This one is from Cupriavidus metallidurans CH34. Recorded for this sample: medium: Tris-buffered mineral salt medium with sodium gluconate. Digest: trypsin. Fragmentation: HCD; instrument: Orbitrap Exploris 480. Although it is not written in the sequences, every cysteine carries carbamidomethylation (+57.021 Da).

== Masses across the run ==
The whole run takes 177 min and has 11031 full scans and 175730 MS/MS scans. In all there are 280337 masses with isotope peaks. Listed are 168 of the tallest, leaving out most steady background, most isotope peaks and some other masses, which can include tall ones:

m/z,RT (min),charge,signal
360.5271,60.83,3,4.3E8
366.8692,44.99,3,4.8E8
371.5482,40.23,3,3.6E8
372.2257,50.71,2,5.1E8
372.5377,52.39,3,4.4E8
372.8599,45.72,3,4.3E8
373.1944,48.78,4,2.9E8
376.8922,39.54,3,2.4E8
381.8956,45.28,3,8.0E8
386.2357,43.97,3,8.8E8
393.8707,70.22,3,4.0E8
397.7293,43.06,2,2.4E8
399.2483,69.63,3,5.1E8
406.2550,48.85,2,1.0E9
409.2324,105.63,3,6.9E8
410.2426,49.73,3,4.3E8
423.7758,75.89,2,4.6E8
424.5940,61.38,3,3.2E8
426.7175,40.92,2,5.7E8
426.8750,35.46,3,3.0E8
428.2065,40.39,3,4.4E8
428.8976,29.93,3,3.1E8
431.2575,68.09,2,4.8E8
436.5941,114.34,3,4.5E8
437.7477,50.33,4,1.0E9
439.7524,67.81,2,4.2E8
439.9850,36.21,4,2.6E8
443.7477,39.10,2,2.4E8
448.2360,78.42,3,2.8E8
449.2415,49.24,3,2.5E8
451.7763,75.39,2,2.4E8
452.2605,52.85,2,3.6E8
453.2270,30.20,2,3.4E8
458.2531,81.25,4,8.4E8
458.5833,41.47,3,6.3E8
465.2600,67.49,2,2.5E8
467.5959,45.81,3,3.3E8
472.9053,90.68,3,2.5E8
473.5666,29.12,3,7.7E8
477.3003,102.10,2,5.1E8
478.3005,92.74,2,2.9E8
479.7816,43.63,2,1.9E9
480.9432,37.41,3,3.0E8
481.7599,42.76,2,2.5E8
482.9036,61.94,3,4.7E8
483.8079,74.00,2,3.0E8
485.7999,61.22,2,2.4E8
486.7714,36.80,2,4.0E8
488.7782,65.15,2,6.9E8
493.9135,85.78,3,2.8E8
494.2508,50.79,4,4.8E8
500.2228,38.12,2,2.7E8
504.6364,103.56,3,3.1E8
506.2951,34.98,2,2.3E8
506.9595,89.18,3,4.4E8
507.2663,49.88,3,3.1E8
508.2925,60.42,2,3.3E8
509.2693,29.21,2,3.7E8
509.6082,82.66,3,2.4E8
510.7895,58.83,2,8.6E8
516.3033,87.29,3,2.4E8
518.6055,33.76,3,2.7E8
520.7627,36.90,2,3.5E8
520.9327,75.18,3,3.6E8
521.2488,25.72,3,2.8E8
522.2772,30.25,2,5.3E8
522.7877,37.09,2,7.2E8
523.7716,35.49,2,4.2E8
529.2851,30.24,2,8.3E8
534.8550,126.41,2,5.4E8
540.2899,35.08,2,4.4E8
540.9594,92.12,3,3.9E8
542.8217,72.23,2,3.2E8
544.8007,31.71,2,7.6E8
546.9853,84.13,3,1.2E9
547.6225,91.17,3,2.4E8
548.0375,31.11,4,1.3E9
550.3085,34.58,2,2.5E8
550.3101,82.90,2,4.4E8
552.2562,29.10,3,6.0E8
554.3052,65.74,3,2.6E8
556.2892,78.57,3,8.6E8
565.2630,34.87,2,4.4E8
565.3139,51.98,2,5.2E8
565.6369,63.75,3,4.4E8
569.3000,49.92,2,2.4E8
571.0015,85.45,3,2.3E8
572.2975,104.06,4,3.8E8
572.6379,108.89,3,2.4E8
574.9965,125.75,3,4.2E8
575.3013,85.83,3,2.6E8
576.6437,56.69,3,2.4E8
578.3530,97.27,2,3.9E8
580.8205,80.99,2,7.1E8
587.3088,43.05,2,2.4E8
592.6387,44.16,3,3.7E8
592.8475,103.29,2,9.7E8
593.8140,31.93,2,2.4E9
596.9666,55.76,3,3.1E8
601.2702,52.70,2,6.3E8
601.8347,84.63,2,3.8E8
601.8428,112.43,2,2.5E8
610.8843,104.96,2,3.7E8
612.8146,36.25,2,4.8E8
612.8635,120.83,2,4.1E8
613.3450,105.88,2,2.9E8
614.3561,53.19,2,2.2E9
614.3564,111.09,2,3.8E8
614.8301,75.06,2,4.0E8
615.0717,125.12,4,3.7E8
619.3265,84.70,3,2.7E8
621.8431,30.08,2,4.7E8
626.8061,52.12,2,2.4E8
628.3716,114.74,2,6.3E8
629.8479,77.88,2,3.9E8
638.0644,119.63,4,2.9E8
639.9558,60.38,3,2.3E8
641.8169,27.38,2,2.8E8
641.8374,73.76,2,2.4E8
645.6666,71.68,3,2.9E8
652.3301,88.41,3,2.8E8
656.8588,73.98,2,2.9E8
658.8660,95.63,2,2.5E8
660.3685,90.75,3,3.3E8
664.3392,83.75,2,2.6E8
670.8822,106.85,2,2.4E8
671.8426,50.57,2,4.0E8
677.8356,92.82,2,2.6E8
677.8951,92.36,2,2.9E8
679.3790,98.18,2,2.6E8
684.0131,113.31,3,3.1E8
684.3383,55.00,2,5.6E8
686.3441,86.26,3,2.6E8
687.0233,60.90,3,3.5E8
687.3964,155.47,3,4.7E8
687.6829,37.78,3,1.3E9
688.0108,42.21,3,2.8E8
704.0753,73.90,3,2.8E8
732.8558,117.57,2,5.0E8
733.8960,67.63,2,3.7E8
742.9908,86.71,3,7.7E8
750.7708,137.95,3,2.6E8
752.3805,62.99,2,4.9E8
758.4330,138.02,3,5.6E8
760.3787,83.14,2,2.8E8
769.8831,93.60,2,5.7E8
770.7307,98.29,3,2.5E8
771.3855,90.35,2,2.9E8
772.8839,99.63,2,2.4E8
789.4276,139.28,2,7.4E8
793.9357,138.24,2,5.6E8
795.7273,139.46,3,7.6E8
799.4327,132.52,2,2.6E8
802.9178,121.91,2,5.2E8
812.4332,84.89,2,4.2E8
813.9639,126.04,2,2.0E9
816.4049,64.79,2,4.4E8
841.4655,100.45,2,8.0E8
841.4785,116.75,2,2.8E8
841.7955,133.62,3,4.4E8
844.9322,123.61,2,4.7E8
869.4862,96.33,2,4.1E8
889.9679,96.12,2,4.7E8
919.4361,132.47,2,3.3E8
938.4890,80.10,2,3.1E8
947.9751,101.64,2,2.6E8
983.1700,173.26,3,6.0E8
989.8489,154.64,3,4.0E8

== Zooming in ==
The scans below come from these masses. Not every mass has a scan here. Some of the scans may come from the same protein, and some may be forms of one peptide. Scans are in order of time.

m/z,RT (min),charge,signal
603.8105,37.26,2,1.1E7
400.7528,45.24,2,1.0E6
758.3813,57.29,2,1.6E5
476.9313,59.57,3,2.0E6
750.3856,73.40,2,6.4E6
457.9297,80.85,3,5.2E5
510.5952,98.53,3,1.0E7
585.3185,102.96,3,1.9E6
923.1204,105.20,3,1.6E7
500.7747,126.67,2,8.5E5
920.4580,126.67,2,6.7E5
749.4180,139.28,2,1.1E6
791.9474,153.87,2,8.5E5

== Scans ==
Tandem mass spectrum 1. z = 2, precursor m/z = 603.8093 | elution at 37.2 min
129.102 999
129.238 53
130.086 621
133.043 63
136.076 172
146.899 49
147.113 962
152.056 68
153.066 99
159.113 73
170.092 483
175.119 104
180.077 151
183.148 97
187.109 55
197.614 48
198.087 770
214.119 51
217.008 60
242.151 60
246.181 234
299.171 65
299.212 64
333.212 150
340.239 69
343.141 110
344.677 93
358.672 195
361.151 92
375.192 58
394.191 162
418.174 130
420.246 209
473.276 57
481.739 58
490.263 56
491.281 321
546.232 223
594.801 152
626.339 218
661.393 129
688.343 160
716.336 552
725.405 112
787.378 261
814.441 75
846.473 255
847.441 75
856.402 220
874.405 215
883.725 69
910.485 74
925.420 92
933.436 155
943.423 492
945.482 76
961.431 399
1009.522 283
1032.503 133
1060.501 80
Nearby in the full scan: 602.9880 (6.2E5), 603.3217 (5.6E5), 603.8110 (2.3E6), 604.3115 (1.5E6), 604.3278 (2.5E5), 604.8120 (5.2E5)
Peptide candidates: not identified

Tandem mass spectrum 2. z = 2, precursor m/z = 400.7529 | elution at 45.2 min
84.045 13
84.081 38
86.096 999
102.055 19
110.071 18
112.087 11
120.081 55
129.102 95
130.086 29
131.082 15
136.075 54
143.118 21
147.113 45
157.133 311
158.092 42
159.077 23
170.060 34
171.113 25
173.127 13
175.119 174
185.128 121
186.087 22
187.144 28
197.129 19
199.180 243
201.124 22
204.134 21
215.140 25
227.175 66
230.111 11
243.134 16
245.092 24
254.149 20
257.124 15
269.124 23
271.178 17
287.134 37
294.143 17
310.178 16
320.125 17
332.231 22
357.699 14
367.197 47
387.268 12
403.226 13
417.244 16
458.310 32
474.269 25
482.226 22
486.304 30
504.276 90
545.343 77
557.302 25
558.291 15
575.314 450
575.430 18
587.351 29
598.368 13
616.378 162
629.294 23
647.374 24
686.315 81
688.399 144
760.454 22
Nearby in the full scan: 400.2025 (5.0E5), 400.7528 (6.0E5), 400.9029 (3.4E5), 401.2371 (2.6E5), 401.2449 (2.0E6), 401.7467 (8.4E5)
Peptide candidates:
  ALASAVLR - 0.85
  something else - 0.15
Source protein: AtuA-like ferredoxin-fold domain-containing protein (Rmet_4611, Q1LEF3)
Assignments: {"86.096": "Imm-L/I", "112.087": "Imm-R-NH3", "131.082": "int AS-CO", "157.133": "a2", "158.092": "y1-NH3", "159.077": "int AS", "175.119": "y1", "185.128": "b2", "230.111": "int ASA", "271.178": "y2-NH3", "387.268": "y3", "458.310": "y4", "545.343": "y5", "598.368": "y6-H2O", "616.378": "y6"}
Likely also present: LGFDGYK [z=2] - y1 147.113, b2 171.113, y2 310.178, y3 367.197, y4 482.226, y5 629.294, y6 686.315

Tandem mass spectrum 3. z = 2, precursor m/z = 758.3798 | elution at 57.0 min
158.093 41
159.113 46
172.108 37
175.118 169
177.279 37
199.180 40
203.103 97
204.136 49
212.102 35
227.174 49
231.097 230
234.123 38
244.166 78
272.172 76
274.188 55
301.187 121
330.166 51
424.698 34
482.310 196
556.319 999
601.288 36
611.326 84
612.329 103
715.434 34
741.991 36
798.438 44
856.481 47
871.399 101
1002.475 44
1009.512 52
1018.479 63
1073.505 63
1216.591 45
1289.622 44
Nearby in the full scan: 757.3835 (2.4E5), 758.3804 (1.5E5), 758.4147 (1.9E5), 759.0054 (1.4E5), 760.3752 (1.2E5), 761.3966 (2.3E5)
Peptide candidates:
  TEVLNSQM(+15.99)DPIPR - 0.80
  something else - 0.20
Source protein: tRNA (cytidine/uridine-2'-O-)-methyltransferase TrmJ (trmJ, Q1LPG1), if the peptide is right
Assignments: {"158.093": "y1-NH3", "175.118": "y1", "203.103": "a2", "231.097": "b2", "272.172": "y2", "330.166": "b3", "482.310": "y4", "1009.512": "y9-CH4SO", "1073.505": "y9"}

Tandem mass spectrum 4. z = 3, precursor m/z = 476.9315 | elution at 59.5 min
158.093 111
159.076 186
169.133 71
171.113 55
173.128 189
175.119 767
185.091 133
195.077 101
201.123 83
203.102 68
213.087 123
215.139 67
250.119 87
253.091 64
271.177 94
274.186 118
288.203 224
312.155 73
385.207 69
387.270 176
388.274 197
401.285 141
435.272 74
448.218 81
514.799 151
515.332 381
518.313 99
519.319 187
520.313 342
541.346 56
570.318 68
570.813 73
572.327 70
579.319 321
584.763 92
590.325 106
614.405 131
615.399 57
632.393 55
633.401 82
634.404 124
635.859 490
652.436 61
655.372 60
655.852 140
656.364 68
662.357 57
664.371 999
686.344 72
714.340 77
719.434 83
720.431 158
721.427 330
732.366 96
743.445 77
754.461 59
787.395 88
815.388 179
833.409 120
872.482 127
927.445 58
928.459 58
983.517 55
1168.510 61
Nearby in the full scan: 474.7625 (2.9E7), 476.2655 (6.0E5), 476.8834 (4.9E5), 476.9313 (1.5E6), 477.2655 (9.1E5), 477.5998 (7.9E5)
Peptide candidates:
  TGLEREEVNILR - 0.99
Source protein: tRNA (cytidine/uridine-2'-O-)-methyltransferase TrmJ (trmJ, Q1LPG1)
Assignments: {"158.093": "y1-NH3", "159.076": "b2", "171.113": "int GL", "175.119": "y1", "271.177": "y2-NH3", "288.203": "y2", "401.285": "y3", "514.799": "y8 2+", "515.332": "y4", "570.318": "y9-H2O 2+", "570.813": "y9-NH3 2+", "579.319": "y9 2+", "614.405": "y5", "635.859": "y10 2+", "655.372": "y11-H2O 2+", "655.852": "y11-NH3 2+", "664.371": "y11 2+", "686.344": "b6", "743.445": "y6", "787.395": "a7", "815.388": "b7", "872.482": "y7"}

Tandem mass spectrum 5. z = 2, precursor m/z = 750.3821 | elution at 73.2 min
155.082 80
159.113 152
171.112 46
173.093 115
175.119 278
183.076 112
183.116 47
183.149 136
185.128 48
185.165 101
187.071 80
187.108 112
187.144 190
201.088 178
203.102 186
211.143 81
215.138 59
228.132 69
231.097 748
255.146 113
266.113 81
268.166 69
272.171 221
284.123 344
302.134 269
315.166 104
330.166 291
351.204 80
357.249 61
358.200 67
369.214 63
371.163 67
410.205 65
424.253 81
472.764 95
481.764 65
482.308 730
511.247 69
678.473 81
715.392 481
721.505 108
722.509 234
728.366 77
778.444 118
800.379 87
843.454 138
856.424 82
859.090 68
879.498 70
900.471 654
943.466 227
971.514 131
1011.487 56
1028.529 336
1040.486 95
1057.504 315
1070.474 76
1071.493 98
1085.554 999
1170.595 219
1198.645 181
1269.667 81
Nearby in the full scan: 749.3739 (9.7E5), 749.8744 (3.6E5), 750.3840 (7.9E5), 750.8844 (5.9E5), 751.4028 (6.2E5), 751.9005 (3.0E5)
Peptide candidates:
  TEVLNSQMDPIPR - 0.99
Source protein: tRNA (cytidine/uridine-2'-O-)-methyltransferase TrmJ (trmJ, Q1LPG1)
Assignments: {"175.119": "y1", "203.102": "a2", "231.097": "b2", "255.146": "y2-NH3", "272.171": "y2", "315.166": "int LNS", "330.166": "b3", "482.308": "y4", "728.366": "y6", "856.424": "y7", "943.466": "y8", "1040.486": "y9-NH3", "1057.504": "y9", "1170.595": "y10", "1269.667": "y11"}
Likely also present: EATLGGAGGAPCGLLR [z=2] - b2 201.088, b3 302.134, y6 715.392, y8 843.454, y9 900.471, y10 971.514, y11 1028.529, y12 1085.554

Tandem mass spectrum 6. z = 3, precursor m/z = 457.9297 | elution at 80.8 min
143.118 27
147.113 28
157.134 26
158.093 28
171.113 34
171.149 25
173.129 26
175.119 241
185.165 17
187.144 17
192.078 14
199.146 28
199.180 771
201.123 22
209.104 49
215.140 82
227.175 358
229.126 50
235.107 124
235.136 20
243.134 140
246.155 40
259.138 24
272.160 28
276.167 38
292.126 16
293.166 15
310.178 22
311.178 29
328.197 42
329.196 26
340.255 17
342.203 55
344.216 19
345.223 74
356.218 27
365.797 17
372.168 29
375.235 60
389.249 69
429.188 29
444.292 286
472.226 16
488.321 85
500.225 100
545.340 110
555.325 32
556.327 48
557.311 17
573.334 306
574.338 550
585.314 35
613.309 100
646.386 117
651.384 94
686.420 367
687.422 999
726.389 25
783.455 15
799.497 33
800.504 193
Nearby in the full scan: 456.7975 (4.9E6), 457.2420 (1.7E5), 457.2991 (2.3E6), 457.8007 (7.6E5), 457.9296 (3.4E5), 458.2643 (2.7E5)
Peptide candidates:
  AHYGALITGLVTR - 0.99
Source protein: AtuA-like ferredoxin-fold domain-containing protein (Rmet_4611, Q1LEF3)
Assignments: {"158.093": "y1-NH3", "175.119": "y1", "209.104": "b2", "259.138": "y2-NH3", "272.160": "int ITG", "276.167": "y2", "372.168": "b3", "375.235": "y3", "429.188": "b4", "488.321": "y4", "500.225": "b5", "545.340": "y5", "573.334": "y11-H2O 2+", "585.314": "a6", "613.309": "b6", "646.386": "y6", "726.389": "b7"}

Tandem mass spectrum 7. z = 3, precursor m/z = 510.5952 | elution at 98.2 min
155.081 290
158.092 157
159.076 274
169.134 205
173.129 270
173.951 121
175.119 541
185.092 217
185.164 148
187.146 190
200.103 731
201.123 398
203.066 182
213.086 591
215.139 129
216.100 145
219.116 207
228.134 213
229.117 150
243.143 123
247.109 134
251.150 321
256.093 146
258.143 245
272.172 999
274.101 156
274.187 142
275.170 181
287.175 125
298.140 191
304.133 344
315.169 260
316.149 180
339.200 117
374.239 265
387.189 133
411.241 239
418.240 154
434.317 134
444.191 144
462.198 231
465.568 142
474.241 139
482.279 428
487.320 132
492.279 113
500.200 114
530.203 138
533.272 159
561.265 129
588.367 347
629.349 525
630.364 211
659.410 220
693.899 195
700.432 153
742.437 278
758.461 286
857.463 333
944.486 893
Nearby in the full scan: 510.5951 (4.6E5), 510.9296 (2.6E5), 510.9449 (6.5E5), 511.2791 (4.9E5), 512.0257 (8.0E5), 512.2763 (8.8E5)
Peptide candidates:
  GAAASDLSDIFAHVR - 0.99
Source protein: tRNA (cytidine/uridine-2'-O-)-methyltransferase TrmJ (trmJ, Q1LPG1)
Assignments: {"158.092": "y1-NH3", "175.119": "y1", "200.103": "b3", "256.093": "int ASD-H2O", "274.101": "int ASD", "274.187": "y2", "298.140": "int SDL-H2O", "316.149": "int SDL", "387.189": "int ASDL", "411.241": "y3", "482.279": "y4", "629.349": "y5", "742.437": "y6", "857.463": "y7", "944.486": "y8"}

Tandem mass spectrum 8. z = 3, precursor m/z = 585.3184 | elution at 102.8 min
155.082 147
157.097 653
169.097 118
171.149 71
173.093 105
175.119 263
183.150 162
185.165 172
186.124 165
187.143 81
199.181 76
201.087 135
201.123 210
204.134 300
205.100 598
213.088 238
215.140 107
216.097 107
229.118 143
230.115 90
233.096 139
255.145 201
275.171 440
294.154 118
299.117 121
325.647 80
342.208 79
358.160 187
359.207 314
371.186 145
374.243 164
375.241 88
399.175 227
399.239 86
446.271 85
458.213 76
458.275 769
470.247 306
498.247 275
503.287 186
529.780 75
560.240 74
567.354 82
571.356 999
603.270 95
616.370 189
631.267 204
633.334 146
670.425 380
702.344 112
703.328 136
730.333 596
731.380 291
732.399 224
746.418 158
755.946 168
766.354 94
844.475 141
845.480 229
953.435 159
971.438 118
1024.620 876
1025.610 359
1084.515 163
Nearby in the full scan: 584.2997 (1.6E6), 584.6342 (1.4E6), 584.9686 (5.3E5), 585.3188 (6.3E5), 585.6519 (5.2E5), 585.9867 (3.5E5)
Peptide candidates:
  TMGFGHVPGSLVLVSPR - 0.99
Source protein: tRNA (cytidine/uridine-2'-O-)-methyltransferase TrmJ (trmJ, Q1LPG1)
Assignments: {"155.082": "int PG", "175.119": "y1", "201.123": "int SL", "205.100": "a2", "233.096": "b2", "255.145": "y2-NH3", "294.154": "int GHV", "359.207": "y3", "399.175": "int GFGH", "458.275": "y4", "567.354": "int PGSLVL", "571.356": "y5", "603.270": "a6", "631.267": "b6", "670.425": "y6", "702.344": "a7", "730.333": "b7", "953.435": "b10-H2O", "971.438": "b10", "1024.620": "y10", "1084.515": "b11"}

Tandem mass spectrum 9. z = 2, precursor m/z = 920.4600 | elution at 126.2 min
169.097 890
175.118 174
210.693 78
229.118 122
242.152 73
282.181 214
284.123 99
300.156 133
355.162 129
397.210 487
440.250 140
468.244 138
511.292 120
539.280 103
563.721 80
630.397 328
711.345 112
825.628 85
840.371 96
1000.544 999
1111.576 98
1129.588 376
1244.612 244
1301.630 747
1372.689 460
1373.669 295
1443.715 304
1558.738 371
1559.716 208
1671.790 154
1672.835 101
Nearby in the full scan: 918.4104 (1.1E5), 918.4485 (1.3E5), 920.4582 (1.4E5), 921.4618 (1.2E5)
Peptide candidates:
  PAIDAAGDEPSADLLTQR - 0.99
Source protein: DNA protection during starvation or oxydative stress transcription regulator protein Metalloregulation DNA-binding stress protein (dpsA, Q1LJ63)
Assignments: {"169.097": "b2", "175.118": "y1", "229.118": "int ID", "282.181": "b3", "300.156": "int AID", "397.210": "b4", "440.250": "a5", "468.244": "b5", "539.280": "b6", "630.397": "y5", "840.371": "b9", "1000.544": "y9", "1111.576": "y10-H2O", "1129.588": "y10", "1244.612": "y11", "1301.630": "y12", "1372.689": "y13", "1443.715": "y14", "1558.738": "y15", "1671.790": "y16"}

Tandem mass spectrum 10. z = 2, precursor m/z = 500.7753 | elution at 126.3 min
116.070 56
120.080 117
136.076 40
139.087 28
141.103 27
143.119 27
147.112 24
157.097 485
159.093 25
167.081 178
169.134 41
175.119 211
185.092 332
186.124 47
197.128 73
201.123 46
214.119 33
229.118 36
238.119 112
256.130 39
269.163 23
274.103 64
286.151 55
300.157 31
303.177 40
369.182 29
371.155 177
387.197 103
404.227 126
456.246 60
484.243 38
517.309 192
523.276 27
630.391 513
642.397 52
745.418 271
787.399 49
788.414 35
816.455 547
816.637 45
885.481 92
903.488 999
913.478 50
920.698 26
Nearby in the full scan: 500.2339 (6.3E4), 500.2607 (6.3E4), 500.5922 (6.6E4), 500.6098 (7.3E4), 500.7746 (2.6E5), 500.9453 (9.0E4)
Peptide candidates:
  PSADLLTQR - 0.99
Source protein: DNA protection during starvation or oxydative stress transcription regulator protein Metalloregulation DNA-binding stress protein (dpsA, Q1LJ63)
Assignments: {"157.097": "a2", "167.081": "b2-H2O", "175.119": "y1", "185.092": "b2", "201.123": "int DL-CO", "229.118": "int DL", "238.119": "b3-H2O", "256.130": "b3", "274.103": "int SAD", "286.151": "y2-NH3", "300.157": "int ADL", "303.177": "y2", "371.155": "b4", "387.197": "y3-NH3", "404.227": "y3", "456.246": "a5", "484.243": "b5", "517.309": "y4", "630.391": "y5", "745.418": "y6", "816.455": "y7", "885.481": "y8-H2O", "903.488": "y8"}

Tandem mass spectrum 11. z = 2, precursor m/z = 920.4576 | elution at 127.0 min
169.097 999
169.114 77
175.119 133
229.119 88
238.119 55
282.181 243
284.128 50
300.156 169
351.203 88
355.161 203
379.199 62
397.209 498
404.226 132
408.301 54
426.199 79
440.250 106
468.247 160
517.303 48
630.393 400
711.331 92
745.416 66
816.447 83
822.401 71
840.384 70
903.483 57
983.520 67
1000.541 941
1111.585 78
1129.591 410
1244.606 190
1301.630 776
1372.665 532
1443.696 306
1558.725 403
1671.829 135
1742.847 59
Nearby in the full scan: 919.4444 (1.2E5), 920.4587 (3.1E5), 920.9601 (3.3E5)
The same precursor as scan 9. Shared peaks include scan 9's y5, y9, y10, y11, y12, y13, y14 and y15.
Peptide candidates:
  PAIDAAGDEPSADLLTQR - 0.99
Source protein: DNA protection during starvation or oxydative stress transcription regulator protein Metalloregulation DNA-binding stress protein (dpsA, Q1LJ63)
Assignments: {"169.097": "b2", "175.119": "y1", "229.119": "int ID", "282.181": "b3", "300.156": "int AID", "379.199": "b4-H2O", "397.209": "b4", "404.226": "y3", "440.250": "a5", "468.247": "b5", "517.303": "y4", "630.393": "y5", "711.331": "b8", "745.416": "y6", "816.447": "y7", "840.384": "b9", "903.483": "y8", "983.520": "y9-NH3", "1000.541": "y9", "1111.585": "y10-H2O", "1129.591": "y10", "1244.606": "y11", "1301.630": "y12", "1372.665": "y13", "1443.696": "y14", "1558.725": "y15", "1671.829": "y16", "1742.847": "y17"}

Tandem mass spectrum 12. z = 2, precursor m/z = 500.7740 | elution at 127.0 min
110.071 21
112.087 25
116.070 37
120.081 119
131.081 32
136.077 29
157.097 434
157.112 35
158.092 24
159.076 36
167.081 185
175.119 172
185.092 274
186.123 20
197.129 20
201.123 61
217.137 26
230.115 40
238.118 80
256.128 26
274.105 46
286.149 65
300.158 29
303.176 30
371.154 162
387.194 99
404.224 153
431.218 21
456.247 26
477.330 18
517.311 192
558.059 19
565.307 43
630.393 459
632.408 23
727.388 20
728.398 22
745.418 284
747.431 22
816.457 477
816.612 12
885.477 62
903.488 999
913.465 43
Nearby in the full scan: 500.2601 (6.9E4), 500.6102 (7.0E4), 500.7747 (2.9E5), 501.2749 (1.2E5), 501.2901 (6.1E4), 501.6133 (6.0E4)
The same precursor as scan 10. The peaks in common include scan 10's y1, y2, y3, y4, y5, y6, y7 and y8.
Peptide candidates:
  PSADLLTQR - 0.99
Source protein: DNA protection during starvation or oxydative stress transcription regulator protein Metalloregulation DNA-binding stress protein (dpsA, Q1LJ63)
Assignments: {"112.087": "Imm-R-NH3", "131.081": "int SA-CO", "157.097": "a2", "158.092": "y1-NH3", "159.076": "int SA", "167.081": "b2-H2O", "175.119": "y1", "185.092": "b2", "230.115": "int TQ", "238.118": "b3-H2O", "256.128": "b3", "274.105": "int SAD", "286.149": "y2-NH3", "303.176": "y2", "371.154": "b4", "387.194": "y3-NH3", "404.224": "y3", "517.311": "y4", "630.393": "y5", "728.398": "y6-NH3", "745.418": "y6", "816.457": "y7", "885.477": "y8-H2O", "903.488": "y8"}

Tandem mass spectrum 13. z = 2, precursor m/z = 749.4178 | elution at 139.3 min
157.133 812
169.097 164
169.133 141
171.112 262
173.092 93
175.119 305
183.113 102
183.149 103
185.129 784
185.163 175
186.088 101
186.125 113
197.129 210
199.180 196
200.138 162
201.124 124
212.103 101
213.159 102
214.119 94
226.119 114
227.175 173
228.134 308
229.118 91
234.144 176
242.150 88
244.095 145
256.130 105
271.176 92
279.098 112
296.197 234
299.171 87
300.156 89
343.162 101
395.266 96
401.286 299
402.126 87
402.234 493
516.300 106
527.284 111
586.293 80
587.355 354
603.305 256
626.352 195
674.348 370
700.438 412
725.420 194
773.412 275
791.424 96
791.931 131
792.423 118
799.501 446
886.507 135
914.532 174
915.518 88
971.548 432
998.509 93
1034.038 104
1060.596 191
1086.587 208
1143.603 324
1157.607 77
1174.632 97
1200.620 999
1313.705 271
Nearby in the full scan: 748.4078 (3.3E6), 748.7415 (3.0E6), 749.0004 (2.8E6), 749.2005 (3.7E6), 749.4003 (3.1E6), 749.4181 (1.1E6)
Peptide candidates:
  ALLGGDGDVIADILR - 0.99
Source protein: Formate dehydrogenase iron-sulfur subunit (fdhB, Q1LJP3)
Assignments: {"157.133": "a2", "171.112": "int LG", "175.119": "y1", "185.129": "b2", "199.180": "int LL-CO", "201.124": "int DI-CO", "213.159": "int VI", "227.175": "int LL", "228.134": "int LGG", "229.118": "int DI", "271.176": "y2-NH3", "300.156": "int IAD", "343.162": "int LGGD", "401.286": "y3", "527.284": "b6", "587.355": "y5", "700.438": "y6", "799.501": "y7", "914.532": "y8", "971.548": "y9", "1086.587": "y10", "1143.603": "y11", "1200.620": "y12", "1313.705": "y13"}

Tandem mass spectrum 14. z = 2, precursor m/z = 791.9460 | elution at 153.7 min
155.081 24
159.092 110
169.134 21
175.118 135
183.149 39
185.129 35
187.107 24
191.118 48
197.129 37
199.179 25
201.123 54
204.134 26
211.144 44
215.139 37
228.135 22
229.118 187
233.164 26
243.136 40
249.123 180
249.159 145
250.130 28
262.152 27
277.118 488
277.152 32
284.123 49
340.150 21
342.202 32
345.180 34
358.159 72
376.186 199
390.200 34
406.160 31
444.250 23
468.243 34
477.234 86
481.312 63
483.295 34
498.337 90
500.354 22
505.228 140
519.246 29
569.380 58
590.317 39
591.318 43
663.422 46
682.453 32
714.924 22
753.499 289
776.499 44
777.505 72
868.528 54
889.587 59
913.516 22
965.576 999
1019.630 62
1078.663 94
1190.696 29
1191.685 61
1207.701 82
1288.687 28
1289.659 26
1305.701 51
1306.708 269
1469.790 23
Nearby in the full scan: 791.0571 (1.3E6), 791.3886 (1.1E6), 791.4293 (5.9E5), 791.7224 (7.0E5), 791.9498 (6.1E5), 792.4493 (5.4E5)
Peptide candidates:
  FEVEIPDALAPLLR - 0.99
Source protein: AtuA-like ferredoxin-fold domain-containing protein (Rmet_4611, Q1LEF3)
Assignments: {"175.118": "y1", "183.149": "int IP-CO", "185.129": "int AL", "201.123": "int EV-CO", "211.144": "int IP", "229.118": "int EV", "249.123": "a2", "277.118": "b2", "284.123": "int PDA", "340.150": "int EVE-H2O", "342.202": "int VEI", "358.159": "int EVE", "376.186": "b3", "468.243": "int PDALA", "477.234": "a4", "481.312": "y4-NH3", "483.295": "y9 2+", "498.337": "y4", "505.228": "b4", "569.380": "y5", "682.453": "y6", "753.499": "y7", "868.528": "y8", "965.576": "y9", "1078.663": "y10", "1190.696": "y11-NH3", "1207.701": "y11"}

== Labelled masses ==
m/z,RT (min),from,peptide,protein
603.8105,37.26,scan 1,unknown,-
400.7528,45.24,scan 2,ALASAVLR,AtuA-like ferredoxin-fold domain-containing protein (Q1LEF3)
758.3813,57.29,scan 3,TEVLNSQM(+15.99)DPIPR (uncertain),"trmJ, if the peptide is right"
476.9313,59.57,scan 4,TGLEREEVNILR,trmJ
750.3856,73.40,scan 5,TEVLNSQMDPIPR,trmJ
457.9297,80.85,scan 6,AHYGALITGLVTR,AtuA-like ferredoxin-fold domain-containing protein (Q1LEF3)
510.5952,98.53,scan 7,GAAASDLSDIFAHVR,trmJ
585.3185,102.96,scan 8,TMGFGHVPGSLVLVSPR,trmJ
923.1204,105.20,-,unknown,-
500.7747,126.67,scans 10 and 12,PSADLLTQR,dpsA
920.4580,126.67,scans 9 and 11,PAIDAAGDEPSADLLTQR,dpsA
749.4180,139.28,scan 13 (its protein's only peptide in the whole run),ALLGGDGDVIADILR,fdhB (rests on one peptide)
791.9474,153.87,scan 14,FEVEIPDALAPLLR,AtuA-like ferredoxin-fold domain-containing protein (Q1LEF3)

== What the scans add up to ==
- Scans 2, 6 and 14: 3 peptides of AtuA-like ferredoxin-fold domain-containing protein (Rmet_4611, Q1LEF3). These scans cover residues 46-58 and 91-112 of its 116 residues.
- Scans 4, 5, 7 and 8: 4 peptides of tRNA (cytidine/uridine-2'-O-)-methyltransferase TrmJ (trmJ, Q1LPG1). These scans cover residues 2-29, 50-66 and 258-269 of its 289 residues. Scan 3 may belong here too.
- Scans 9, 10, 11 and 12: 2 peptides of DNA protection during starvation or oxydative stress transcription regulator protein Metalloregulation DNA-binding stress protein (dpsA, Q1LJ63). These scans cover residues 128-145 of its 161 residues.